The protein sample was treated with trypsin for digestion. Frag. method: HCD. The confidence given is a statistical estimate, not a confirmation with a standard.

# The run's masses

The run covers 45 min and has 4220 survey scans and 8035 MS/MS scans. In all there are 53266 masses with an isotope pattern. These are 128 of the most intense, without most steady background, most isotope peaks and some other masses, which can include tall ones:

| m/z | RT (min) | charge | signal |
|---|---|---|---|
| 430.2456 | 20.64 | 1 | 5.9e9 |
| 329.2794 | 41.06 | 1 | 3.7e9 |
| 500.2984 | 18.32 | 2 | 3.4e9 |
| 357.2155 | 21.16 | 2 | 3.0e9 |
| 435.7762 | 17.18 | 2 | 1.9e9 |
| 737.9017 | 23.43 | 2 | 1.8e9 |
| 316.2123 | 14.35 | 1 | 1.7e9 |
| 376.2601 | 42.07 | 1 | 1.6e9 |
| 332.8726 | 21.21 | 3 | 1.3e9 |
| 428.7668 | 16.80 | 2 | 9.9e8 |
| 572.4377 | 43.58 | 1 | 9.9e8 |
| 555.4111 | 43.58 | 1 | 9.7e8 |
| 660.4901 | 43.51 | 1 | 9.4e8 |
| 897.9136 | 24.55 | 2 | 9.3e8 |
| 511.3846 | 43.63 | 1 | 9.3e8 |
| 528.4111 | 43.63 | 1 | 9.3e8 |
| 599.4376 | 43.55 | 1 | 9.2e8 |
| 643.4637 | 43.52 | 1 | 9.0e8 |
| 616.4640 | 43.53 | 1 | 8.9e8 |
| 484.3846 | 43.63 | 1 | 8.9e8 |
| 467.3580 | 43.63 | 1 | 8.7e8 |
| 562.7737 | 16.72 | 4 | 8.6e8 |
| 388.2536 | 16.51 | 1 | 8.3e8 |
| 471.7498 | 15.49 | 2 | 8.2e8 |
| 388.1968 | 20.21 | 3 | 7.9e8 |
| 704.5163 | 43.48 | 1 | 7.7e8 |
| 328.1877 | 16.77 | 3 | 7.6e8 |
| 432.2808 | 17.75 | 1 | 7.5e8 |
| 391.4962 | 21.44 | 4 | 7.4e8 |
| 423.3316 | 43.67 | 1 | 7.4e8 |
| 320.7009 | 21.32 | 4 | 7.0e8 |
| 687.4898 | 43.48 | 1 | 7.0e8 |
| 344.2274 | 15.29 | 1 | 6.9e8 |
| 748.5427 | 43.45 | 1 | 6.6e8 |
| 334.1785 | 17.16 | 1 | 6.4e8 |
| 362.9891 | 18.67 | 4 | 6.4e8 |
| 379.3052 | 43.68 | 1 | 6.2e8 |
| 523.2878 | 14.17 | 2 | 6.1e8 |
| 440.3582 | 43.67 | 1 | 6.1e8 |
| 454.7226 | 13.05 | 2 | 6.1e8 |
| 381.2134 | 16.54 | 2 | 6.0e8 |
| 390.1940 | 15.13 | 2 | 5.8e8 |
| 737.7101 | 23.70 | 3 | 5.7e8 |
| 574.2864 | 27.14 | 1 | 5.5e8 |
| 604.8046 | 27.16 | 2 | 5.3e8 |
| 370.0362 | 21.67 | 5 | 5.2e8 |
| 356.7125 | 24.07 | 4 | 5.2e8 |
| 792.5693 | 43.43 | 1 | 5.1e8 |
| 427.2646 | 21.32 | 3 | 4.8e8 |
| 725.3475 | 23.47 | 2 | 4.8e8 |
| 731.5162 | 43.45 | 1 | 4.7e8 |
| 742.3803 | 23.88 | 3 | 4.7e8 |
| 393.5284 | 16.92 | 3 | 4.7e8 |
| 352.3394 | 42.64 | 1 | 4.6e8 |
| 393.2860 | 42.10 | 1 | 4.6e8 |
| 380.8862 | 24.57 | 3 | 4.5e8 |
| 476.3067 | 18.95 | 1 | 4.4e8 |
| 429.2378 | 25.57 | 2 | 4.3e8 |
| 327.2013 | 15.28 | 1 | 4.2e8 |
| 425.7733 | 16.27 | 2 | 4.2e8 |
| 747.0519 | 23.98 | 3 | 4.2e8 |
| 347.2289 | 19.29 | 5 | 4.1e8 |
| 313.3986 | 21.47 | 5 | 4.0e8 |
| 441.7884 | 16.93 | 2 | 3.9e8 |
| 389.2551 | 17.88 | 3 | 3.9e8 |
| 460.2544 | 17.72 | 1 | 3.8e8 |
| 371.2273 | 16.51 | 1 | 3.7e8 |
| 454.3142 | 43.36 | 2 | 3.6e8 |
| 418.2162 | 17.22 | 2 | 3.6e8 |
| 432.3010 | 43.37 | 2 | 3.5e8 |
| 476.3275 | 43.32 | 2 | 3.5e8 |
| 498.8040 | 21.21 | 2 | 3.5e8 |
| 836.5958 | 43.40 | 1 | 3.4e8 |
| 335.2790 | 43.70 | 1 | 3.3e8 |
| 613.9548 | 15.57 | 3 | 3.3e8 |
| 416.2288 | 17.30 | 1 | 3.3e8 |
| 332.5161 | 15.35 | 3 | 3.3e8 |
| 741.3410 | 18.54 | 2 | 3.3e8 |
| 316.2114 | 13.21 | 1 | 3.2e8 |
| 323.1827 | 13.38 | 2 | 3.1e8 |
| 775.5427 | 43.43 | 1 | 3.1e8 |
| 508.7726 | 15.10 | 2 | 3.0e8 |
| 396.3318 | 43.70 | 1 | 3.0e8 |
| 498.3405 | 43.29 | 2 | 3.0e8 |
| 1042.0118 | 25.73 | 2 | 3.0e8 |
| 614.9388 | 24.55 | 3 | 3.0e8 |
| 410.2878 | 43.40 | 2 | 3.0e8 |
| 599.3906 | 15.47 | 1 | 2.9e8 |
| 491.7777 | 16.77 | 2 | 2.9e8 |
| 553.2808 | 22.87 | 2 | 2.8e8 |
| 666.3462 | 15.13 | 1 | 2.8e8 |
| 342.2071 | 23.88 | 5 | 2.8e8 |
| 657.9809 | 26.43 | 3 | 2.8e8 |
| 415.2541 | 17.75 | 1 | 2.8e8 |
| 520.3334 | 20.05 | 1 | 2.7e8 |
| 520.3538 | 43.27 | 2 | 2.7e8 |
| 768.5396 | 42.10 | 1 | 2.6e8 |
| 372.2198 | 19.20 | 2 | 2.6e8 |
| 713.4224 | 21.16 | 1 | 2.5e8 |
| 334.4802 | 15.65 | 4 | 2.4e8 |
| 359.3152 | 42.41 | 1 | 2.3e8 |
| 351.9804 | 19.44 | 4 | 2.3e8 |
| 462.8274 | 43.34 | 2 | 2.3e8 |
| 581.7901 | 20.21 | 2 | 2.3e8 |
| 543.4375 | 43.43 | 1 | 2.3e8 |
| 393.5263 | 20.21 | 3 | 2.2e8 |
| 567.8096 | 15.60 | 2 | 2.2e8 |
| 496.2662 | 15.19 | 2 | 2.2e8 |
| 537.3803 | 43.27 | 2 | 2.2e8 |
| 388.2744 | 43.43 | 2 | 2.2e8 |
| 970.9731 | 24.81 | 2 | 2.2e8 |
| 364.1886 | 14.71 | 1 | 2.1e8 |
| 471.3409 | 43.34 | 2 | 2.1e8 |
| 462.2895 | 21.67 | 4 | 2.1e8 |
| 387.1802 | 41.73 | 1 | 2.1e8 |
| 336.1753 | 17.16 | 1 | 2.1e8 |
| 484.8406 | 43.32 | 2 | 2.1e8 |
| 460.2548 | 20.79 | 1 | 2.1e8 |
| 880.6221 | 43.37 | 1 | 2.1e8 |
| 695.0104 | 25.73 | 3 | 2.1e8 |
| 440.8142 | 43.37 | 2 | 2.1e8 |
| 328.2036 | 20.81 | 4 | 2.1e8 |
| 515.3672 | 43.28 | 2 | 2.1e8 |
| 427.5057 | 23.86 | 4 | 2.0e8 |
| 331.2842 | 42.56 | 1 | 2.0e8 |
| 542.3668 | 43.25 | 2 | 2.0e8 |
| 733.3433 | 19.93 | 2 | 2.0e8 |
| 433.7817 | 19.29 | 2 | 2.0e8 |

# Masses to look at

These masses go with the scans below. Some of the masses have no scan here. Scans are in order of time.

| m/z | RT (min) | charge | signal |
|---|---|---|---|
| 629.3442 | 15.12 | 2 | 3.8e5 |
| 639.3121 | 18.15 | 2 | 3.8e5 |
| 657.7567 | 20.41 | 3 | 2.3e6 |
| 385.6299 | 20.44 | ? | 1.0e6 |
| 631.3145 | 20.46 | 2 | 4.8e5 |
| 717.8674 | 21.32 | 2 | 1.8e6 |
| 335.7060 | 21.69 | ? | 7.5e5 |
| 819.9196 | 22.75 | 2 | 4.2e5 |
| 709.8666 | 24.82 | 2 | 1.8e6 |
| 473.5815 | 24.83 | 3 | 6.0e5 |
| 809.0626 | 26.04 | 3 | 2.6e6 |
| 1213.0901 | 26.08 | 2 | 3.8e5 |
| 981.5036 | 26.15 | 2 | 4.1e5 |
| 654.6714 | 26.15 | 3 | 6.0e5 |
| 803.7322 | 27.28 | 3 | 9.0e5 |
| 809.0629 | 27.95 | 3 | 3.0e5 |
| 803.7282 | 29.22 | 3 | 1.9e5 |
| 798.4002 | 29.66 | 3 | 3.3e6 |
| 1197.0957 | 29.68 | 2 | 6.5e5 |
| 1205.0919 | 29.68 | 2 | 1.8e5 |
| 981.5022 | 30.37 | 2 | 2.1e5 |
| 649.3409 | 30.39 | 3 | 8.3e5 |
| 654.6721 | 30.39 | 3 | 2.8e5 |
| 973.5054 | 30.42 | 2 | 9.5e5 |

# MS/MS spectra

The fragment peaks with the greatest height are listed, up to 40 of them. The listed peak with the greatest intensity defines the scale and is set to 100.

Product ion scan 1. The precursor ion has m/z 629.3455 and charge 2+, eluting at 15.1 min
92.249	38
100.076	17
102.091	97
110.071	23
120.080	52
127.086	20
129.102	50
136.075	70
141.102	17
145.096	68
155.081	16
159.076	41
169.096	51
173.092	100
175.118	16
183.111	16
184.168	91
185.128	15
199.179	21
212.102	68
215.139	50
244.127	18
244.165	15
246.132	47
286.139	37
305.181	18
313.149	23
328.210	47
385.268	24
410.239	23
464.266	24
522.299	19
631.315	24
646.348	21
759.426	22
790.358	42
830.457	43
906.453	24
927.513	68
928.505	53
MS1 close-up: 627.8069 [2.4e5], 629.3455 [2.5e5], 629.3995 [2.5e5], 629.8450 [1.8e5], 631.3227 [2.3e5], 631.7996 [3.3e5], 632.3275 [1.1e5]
Match: ATGTPAIQVNTGK
Confidence: 0.99
Fragment matches:
m/z 129.10: y1-H2O+
m/z 145.10: a2+
m/z 155.08: b2-H2O+
m/z 173.09: b2+
m/z 212.10: b3-H2O+
m/z 305.18: y3+
m/z 313.15: b4-H2O+
m/z 410.24: internal PAIQ
m/z 464.27: y9++
m/z 646.35: y6+
m/z 759.43: y7+
m/z 830.46: y8+
m/z 927.51: y9+

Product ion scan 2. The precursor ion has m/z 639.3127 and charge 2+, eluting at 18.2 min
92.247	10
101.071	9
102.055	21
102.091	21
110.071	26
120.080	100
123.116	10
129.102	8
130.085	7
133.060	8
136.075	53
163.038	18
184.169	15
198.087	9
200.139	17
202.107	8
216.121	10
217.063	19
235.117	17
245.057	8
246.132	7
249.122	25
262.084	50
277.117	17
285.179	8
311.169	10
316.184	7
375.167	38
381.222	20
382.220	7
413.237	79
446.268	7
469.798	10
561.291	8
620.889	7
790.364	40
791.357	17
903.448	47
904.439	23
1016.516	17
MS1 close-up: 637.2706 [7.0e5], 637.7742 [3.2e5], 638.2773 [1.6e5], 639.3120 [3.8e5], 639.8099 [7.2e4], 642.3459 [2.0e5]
Match: M[Oxidation]NIINDDITGR
Confidence: 0.99
Fragment matches:
m/z 198.09: b2-CH4SO+
m/z 245.06: b2-NH3+
m/z 262.08: b2+
m/z 311.17: b3-CH4SO+
m/z 375.17: b3+
m/z 446.27: y4+
m/z 561.29: y5+
m/z 790.36: y7+
m/z 903.45: y8+

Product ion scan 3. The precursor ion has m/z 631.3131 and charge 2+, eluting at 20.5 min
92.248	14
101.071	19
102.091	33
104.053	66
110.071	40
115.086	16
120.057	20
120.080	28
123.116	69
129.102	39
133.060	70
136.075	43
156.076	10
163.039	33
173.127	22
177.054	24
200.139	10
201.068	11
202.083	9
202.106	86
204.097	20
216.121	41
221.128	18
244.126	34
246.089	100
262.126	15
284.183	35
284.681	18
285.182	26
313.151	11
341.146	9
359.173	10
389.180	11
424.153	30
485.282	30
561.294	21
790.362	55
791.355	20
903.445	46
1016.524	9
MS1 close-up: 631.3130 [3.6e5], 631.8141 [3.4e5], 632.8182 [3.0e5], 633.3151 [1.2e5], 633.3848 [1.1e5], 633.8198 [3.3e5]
Compared with scan 2, the neutral mass is about 16.00 Da lighter. Shared peaks include scan 2's y5+, y7+ and y8+. Moved by the same mass: that scan's b2+ to 246.09, b3+ to 359.17.
Match: MNIINDDITGR
Confidence: 0.80
Fragment matches:
m/z 104.05: imm(M)
m/z 246.09: b2+
m/z 359.17: b3+
m/z 561.29: y5+
m/z 790.36: y7+
m/z 903.45: y8+
m/z 1016.52: y9+

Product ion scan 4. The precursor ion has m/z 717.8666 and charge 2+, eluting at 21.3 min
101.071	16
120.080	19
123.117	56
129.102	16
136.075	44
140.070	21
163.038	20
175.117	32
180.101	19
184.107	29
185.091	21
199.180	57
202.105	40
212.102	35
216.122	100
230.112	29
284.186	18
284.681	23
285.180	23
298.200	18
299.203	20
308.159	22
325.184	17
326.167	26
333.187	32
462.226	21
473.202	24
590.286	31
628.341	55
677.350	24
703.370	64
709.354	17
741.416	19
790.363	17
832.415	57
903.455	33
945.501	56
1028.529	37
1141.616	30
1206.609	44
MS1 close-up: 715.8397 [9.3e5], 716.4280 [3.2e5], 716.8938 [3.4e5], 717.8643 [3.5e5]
Match: QTLM[Oxidation]LELQEASR
Confidence: 0.99
Fragment matches:
m/z 101.07: a1+
m/z 175.12: y1+
m/z 212.10: b2-H2O+
m/z 230.11: b2+
m/z 325.18: b3-H2O+
m/z 326.17: b3-NH3+
m/z 333.19: y3+
m/z 462.23: y4+
m/z 473.20: b4-NH3+
m/z 590.29: y5+
m/z 703.37: y6+
m/z 709.35: precursor-NH3++
m/z 832.42: y7+
m/z 945.50: y8+
m/z 1028.53: y9-CH4SO+
m/z 1141.62: y10-CH4SO+

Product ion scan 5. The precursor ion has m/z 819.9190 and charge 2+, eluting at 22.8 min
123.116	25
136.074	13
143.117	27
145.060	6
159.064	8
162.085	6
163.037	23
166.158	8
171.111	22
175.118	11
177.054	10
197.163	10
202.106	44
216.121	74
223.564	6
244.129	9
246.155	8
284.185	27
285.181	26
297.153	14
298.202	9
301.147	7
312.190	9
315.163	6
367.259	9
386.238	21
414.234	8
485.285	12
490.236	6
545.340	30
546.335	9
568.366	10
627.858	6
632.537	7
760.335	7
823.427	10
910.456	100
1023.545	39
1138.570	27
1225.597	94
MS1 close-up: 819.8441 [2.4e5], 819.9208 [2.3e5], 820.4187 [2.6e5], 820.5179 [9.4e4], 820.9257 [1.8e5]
Match: GLSGVSDISYDTVVAR
Confidence: 0.99
Fragment matches:
m/z 136.07: imm(Y)
m/z 143.12: a2+
m/z 145.06: internal SG
m/z 171.11: b2+
m/z 175.12: y1+
m/z 244.13: internal SGV
m/z 246.16: y2+
m/z 297.15: b4-H2O+
m/z 315.16: b4+
m/z 386.24: a5+
m/z 414.23: b5+
m/z 545.34: y5+
m/z 823.43: y7+
m/z 910.46: y8+
m/z 1023.55: y9+
m/z 1138.57: y10+
m/z 1225.60: y11+

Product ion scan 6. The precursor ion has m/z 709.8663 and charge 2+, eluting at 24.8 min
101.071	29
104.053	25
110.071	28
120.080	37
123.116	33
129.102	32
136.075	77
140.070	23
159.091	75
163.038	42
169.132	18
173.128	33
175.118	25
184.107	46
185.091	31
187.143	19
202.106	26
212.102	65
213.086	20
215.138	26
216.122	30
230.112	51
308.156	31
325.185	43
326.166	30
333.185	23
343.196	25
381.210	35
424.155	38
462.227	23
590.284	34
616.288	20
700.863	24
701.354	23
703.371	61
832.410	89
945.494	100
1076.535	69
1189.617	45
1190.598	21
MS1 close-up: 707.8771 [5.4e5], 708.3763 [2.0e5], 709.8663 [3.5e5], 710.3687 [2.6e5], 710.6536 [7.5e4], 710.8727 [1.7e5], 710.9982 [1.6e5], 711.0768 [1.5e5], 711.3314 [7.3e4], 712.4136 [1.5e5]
Against scan 4, the neutral mass is about 16.00 Da lighter. The peaks in common include scan 4's b2+, y1+, y3+, y4+, y5+, y6+, y7+ and y8+.
Match: QTLMLELQEASR
Confidence: 0.99
Fragment matches:
m/z 101.07: a1+
m/z 104.05: imm(M)
m/z 175.12: y1+
m/z 187.14: internal TL-CO
m/z 212.10: b2-H2O+
m/z 213.09: b2-NH3+
m/z 215.14: internal TL
m/z 230.11: b2+
m/z 325.19: b3-H2O+
m/z 326.17: b3-NH3+
m/z 333.19: y3+
m/z 343.20: b3+
m/z 462.23: y4+
m/z 590.28: y5+
m/z 700.86: precursor-H2O++
m/z 701.35: precursor-NH3++
m/z 703.37: y6+
m/z 832.41: y7+
m/z 945.49: y8+
m/z 1076.54: y9+
m/z 1189.62: y10+

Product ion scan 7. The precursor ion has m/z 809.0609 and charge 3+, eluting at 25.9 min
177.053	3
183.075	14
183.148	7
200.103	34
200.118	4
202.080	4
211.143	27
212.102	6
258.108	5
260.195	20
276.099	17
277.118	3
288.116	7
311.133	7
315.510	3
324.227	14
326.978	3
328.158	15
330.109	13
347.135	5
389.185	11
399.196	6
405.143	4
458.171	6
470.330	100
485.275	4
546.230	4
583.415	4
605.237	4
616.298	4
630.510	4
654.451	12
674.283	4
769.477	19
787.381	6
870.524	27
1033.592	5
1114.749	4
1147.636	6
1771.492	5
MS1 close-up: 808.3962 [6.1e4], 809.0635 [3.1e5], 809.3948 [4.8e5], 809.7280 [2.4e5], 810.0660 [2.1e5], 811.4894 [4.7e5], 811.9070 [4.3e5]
Match: AQQAM[Oxidation]QLM[Oxidation]QESNYTDALPLLK
Confidence: 0.99
Fragment matches:
m/z 183.08: b2-NH3+
m/z 183.15: internal LP-CO
m/z 200.10: b2+
m/z 202.08: internal SN
m/z 211.14: internal LP
m/z 258.11: internal QE
m/z 260.20: y2+
m/z 276.10: internal M[Oxidation]Q
m/z 288.12: internal TDA
m/z 311.13: b3-NH3+
m/z 324.23: internal LPL
m/z 328.16: b3+
m/z 347.14: internal QAM[Oxidation]
m/z 389.19: internal M[Oxidation]QL
m/z 399.20: b4+
m/z 405.14: internal M[Oxidation]QE
m/z 470.33: y4+
m/z 546.23: b5+
m/z 583.42: y5+
m/z 654.45: y6+
m/z 674.28: b6+
m/z 769.48: y7+
m/z 787.38: b7+
m/z 870.52: y8+
m/z 1033.59: y9+
m/z 1147.64: y10+

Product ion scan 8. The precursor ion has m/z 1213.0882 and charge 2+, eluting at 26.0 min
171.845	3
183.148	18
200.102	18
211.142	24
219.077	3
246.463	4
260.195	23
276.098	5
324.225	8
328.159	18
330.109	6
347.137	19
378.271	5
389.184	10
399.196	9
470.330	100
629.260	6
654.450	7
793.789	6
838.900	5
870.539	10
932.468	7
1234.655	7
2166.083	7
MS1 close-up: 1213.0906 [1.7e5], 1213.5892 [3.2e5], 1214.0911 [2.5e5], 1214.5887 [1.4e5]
The same neutral mass as scan 7, at another charge and at about the same time. The peaks in common include that scan's b2+, b3+, b4+, y2+, y4+ and y6+.
Match: AQQAM[Oxidation]QLM[Oxidation]QESNYTDALPLLK
Confidence: 0.90
Fragment matches:
m/z 183.15: internal LP-CO
m/z 200.10: b2+
m/z 211.14: internal LP
m/z 219.08: internal AM[Oxidation]
m/z 260.20: y2+
m/z 276.10: internal M[Oxidation]Q
m/z 324.23: internal LPL
m/z 328.16: b3+
m/z 347.14: internal QAM[Oxidation]
m/z 389.18: internal M[Oxidation]QL
m/z 399.20: b4+
m/z 470.33: y4+
m/z 654.45: y6+
m/z 1234.66: y11+

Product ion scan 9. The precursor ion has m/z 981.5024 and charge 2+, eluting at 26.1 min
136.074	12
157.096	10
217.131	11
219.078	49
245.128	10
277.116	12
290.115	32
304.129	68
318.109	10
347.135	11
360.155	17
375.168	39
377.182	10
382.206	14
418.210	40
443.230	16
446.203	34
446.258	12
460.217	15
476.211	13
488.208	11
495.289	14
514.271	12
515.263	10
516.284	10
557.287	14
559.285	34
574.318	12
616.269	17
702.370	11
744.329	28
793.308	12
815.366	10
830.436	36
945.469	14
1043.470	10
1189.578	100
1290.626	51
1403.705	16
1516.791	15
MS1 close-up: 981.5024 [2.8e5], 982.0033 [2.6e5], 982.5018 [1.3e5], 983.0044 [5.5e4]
Match: GVM[Oxidation]AALLTPFDQQQALDK
Confidence: 0.99
Fragment matches:
m/z 157.10: b2+
m/z 217.13: internal PF-CO
m/z 219.08: internal M[Oxidation]A
m/z 245.13: internal PF
m/z 290.12: internal M[Oxidation]AA
m/z 304.13: b3+
m/z 360.16: internal PFD
m/z 375.17: b4+
m/z 382.21: b5-CH4SO+
m/z 418.21: a5+
m/z 446.20: b5+
m/z 446.26: y4+
m/z 488.21: internal PFDQ
m/z 495.29: b6-CH4SO+
m/z 557.29: y5-NH3+
m/z 559.29: b6+
m/z 574.32: y5+
m/z 616.27: internal PFDQQ
m/z 702.37: y6+
m/z 744.33: internal PFDQQQ
m/z 830.44: y7+
m/z 945.47: y8+
m/z 1189.58: y10+
m/z 1290.63: y11+
m/z 1403.71: y12+
m/z 1516.79: y13+

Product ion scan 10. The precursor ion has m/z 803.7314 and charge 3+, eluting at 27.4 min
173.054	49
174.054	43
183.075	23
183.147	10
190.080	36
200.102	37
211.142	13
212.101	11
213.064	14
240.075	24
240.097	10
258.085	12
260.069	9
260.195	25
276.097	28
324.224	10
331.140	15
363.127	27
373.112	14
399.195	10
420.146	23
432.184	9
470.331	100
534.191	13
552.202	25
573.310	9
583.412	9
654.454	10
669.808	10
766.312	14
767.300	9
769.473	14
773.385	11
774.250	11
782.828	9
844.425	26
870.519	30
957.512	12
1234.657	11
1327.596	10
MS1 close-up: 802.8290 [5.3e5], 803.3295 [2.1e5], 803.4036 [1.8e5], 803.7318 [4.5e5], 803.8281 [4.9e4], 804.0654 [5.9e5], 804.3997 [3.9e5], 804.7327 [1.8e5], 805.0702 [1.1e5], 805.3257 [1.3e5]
Against scan 7, the neutral mass is about 15.99 Da lighter. Recurring here: that scan's b2+, b4+, y2+, y4+, y5+, y6+, y7+ and y8+.
Match: AQQAMQLM[Oxidation]QESNYTDALPLLK
Confidence: 0.60
Alternative assignments: AQQAM[Oxidation]QLMQESNYTDALPLLK - 0.30
Fragment matches (first sequence):
m/z 183.08: b2-NH3+
m/z 200.10: b2+
m/z 260.20: y2+
m/z 324.22: internal LPL
m/z 331.14: internal QAM
m/z 399.20: b4+
m/z 470.33: y4+
m/z 583.41: y5+
m/z 654.45: y6+
m/z 769.47: y7+
m/z 870.52: y8+
m/z 1234.66: y11+

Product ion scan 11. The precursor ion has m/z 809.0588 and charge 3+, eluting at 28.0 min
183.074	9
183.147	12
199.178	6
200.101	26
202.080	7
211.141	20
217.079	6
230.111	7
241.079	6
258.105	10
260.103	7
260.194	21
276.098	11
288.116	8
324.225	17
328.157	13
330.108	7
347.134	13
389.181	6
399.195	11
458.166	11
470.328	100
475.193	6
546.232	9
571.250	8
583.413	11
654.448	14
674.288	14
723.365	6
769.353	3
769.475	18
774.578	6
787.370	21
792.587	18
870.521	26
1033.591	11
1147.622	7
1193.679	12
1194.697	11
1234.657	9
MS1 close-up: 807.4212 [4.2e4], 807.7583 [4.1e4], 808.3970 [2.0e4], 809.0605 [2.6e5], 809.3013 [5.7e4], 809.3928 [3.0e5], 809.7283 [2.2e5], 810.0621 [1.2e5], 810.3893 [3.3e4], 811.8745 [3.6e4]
The same precursor as scan 7, but 2 min later. Recurring here: scan 7's y2+, y4+, y5+, y6+, y7+, y8+, y9+ and y10+.
Match: AQQAM[Oxidation]QLM[Oxidation]QESNYTDALPLLK
Confidence: 0.90
Fragment matches:
m/z 183.07: b2-NH3+
m/z 183.15: internal LP-CO
m/z 200.10: b2+
m/z 202.08: internal SN
m/z 211.14: internal LP
m/z 217.08: internal ES
m/z 230.11: internal QE-CO
m/z 258.11: internal QE
m/z 260.19: y2+
m/z 276.10: internal M[Oxidation]Q
m/z 288.12: internal TDA
m/z 324.23: internal LPL
m/z 328.16: b3+
m/z 347.13: internal QAM[Oxidation]
m/z 389.18: internal M[Oxidation]QL
m/z 399.20: b4+
m/z 470.33: y4+
m/z 475.19: internal QQAM[Oxidation]
m/z 546.23: b5+
m/z 583.41: y5+
m/z 654.45: y6+
m/z 674.29: b6+
m/z 769.35: b7-H2O+
m/z 769.48: y7+
m/z 787.37: b7+
m/z 870.52: y8+
m/z 1033.59: y9+
m/z 1147.62: y10+
m/z 1234.66: y11+

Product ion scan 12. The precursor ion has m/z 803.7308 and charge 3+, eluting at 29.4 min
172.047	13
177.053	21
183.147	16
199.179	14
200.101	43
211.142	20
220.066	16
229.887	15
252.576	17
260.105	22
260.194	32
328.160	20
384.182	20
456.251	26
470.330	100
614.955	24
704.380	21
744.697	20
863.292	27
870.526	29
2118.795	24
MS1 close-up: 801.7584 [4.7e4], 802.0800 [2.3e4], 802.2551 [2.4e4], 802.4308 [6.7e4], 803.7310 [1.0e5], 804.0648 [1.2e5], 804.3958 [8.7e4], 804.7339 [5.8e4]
Match: AQQAMQLM[Oxidation]QESNYTDALPLLK
Confidence: 0.50
Alternative assignments: AQQAM[Oxidation]QLMQESNYTDALPLLK - 0.40
Fragment matches (first sequence):
m/z 183.15: internal LP-CO
m/z 200.10: b2+
m/z 211.14: internal LP
m/z 260.11: internal MQ
m/z 260.19: y2+
m/z 328.16: b3+
m/z 470.33: y4+
m/z 870.53: y8+

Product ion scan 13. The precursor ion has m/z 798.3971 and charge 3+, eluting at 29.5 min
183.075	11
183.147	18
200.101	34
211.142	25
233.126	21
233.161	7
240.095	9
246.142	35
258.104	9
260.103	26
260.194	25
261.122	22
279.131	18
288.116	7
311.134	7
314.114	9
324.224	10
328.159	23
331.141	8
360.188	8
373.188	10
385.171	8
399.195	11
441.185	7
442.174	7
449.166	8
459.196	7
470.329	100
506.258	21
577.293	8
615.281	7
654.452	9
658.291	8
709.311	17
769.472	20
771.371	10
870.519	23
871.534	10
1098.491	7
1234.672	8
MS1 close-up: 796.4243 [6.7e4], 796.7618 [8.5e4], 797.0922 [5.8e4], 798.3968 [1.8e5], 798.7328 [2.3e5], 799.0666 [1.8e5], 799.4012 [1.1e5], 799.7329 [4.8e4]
Compared with scan 11, this peptide measures about 31.99 Da lighter. Recurring here: scan 11's b2+, b3+, b4+, y2+, y4+, y6+, y7+ and y8+.
Match: AQQAMQLMQESNYTDALPLLK
Confidence: 0.99
Fragment matches:
m/z 183.08: b2-NH3+
m/z 183.15: internal LP-CO
m/z 200.10: b2+
m/z 211.14: internal LP
m/z 240.10: internal QE-H2O
m/z 258.10: internal QE
m/z 260.10: internal MQ
m/z 260.19: y2+
m/z 288.12: internal TDA
m/z 311.13: b3-NH3+
m/z 324.22: internal LPL
m/z 328.16: b3+
m/z 331.14: internal QAM
m/z 373.19: internal MQL
m/z 399.20: b4+
m/z 459.20: internal QQAM
m/z 470.33: y4+
m/z 654.45: y6+
m/z 658.29: b6+
m/z 769.47: y7+
m/z 771.37: b7+
m/z 870.52: y8+

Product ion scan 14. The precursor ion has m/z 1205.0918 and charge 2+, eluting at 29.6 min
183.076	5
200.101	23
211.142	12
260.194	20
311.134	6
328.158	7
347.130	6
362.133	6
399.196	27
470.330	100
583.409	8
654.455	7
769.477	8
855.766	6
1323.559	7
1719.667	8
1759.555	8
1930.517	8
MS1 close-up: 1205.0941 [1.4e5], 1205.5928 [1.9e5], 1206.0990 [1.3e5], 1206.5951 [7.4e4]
Relative to scan 11, the neutral mass is about 15.99 Da lighter. Recurring here: that scan's b2+, b3+, b4+, y2+, y4+, y5+, y6+ and y7+.
Match: AQQAMQLM[Oxidation]QESNYTDALPLLK
Confidence: 0.75
Alternative assignments: AQQAM[Oxidation]QLMQESNYTDALPLLK - 0.15
Fragment matches (first sequence):
m/z 183.08: b2-NH3+
m/z 200.10: b2+
m/z 211.14: internal LP
m/z 260.19: y2+
m/z 311.13: b3-NH3+
m/z 328.16: b3+
m/z 399.20: b4+
m/z 470.33: y4+
m/z 583.41: y5+
m/z 654.46: y6+
m/z 769.48: y7+

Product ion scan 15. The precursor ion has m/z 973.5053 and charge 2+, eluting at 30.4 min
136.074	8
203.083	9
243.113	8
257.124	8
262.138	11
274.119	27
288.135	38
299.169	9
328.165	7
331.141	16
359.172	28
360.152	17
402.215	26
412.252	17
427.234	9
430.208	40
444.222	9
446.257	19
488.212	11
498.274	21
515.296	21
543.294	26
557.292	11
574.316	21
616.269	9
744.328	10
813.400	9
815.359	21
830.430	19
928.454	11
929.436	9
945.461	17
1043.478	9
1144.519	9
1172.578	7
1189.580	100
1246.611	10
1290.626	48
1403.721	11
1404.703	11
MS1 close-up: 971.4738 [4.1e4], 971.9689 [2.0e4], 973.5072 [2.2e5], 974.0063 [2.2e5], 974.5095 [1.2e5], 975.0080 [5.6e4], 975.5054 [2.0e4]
Against scan 9, this peptide measures about 15.99 Da lighter. Recurring here: scan 9's y4+, y5+, y7+, y8+, y10+, y11+ and y12+. Shifted by that mass: scan 9's b3+ to 288.14, b4+ to 359.17, b5+ to 430.21, b6+ to 543.29.
Match: GVMAALLTPFDQQQALDK
Confidence: 0.99
Fragment matches:
m/z 203.08: internal MA
m/z 257.12: internal QQ
m/z 262.14: y2+
m/z 274.12: internal MAA
m/z 288.14: b3+
m/z 359.17: b4+
m/z 360.15: internal PFD
m/z 402.22: a5+
m/z 430.21: b5+
m/z 446.26: y4+
m/z 488.21: internal PFDQ
m/z 515.30: a6+
m/z 543.29: b6+
m/z 557.29: y5-NH3+
m/z 574.32: y5+
m/z 616.27: internal PFDQQ
m/z 744.33: internal PFDQQQ
m/z 813.40: y7-NH3+
m/z 830.43: y7+
m/z 945.46: y8+
m/z 1189.58: y10+
m/z 1290.63: y11+
m/z 1403.72: y12+

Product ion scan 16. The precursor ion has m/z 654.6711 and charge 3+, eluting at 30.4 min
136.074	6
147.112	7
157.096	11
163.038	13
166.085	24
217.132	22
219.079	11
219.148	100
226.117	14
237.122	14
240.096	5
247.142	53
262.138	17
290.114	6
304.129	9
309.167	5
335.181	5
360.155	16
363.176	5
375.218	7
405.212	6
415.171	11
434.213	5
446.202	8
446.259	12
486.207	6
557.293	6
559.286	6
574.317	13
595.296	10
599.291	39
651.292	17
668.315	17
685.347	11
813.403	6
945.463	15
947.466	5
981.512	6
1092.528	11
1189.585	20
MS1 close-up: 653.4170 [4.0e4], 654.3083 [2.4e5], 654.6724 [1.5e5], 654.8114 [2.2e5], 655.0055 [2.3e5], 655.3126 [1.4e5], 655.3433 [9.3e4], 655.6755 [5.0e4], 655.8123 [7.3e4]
The same neutral mass as scan 9, at another charge, but 4 min later. Recurring here: that scan's b2+, b3+, b5+, b6+, y4+, y5+, y8+ and y10+.
Match: GVM[Oxidation]AALLTPFDQQQALDK
Confidence: 0.99
Fragment matches:
m/z 147.11: y1+
m/z 157.10: b2+
m/z 262.14: y2+
m/z 290.11: internal M[Oxidation]AA
m/z 304.13: b3+
m/z 360.16: internal PFD
m/z 375.22: y3+
m/z 446.20: b5+
m/z 446.26: y4+
m/z 557.29: y5-NH3+
m/z 559.29: b6+
m/z 574.32: y5+
m/z 595.30: y10++
m/z 685.35: y6-NH3+
m/z 813.40: y7-NH3+
m/z 945.46: y8+
m/z 1092.53: y9+
m/z 1189.59: y10+

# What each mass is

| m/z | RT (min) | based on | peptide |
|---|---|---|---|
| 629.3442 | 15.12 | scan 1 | ATGTPAIQVNTGK |
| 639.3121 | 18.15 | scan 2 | M[Oxidation]NIINDDITGR |
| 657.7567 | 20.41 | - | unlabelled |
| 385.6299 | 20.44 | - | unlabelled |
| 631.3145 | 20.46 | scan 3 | MNIINDDITGR (uncertain) |
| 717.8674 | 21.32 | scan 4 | QTLM[Oxidation]LELQEASR |
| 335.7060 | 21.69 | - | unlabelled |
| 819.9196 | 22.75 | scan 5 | GLSGVSDISYDTVVAR |
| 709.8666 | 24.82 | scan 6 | QTLMLELQEASR |
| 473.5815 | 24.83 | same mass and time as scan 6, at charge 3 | QTLMLELQEASR |
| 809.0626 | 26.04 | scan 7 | AQQAM[Oxidation]QLM[Oxidation]QESNYTDALPLLK |
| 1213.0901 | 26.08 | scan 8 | AQQAM[Oxidation]QLM[Oxidation]QESNYTDALPLLK |
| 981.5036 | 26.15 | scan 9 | GVM[Oxidation]AALLTPFDQQQALDK |
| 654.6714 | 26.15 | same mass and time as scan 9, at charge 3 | GVM[Oxidation]AALLTPFDQQQALDK |
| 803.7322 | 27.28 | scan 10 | AQQAMQLM[Oxidation]QESNYTDALPLLK (site uncertain) |
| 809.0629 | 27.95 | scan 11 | AQQAM[Oxidation]QLM[Oxidation]QESNYTDALPLLK |
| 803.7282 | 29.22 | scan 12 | AQQAMQLM[Oxidation]QESNYTDALPLLK (site uncertain) |
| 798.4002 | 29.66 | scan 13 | AQQAMQLMQESNYTDALPLLK |
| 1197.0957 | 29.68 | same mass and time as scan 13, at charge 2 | AQQAMQLMQESNYTDALPLLK |
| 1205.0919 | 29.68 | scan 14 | AQQAMQLM[Oxidation]QESNYTDALPLLK (site uncertain) |
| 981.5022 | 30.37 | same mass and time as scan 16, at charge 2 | GVM[Oxidation]AALLTPFDQQQALDK |
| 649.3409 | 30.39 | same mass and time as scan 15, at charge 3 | GVMAALLTPFDQQQALDK |
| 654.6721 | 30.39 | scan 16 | GVM[Oxidation]AALLTPFDQQQALDK |
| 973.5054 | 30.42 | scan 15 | GVMAALLTPFDQQQALDK |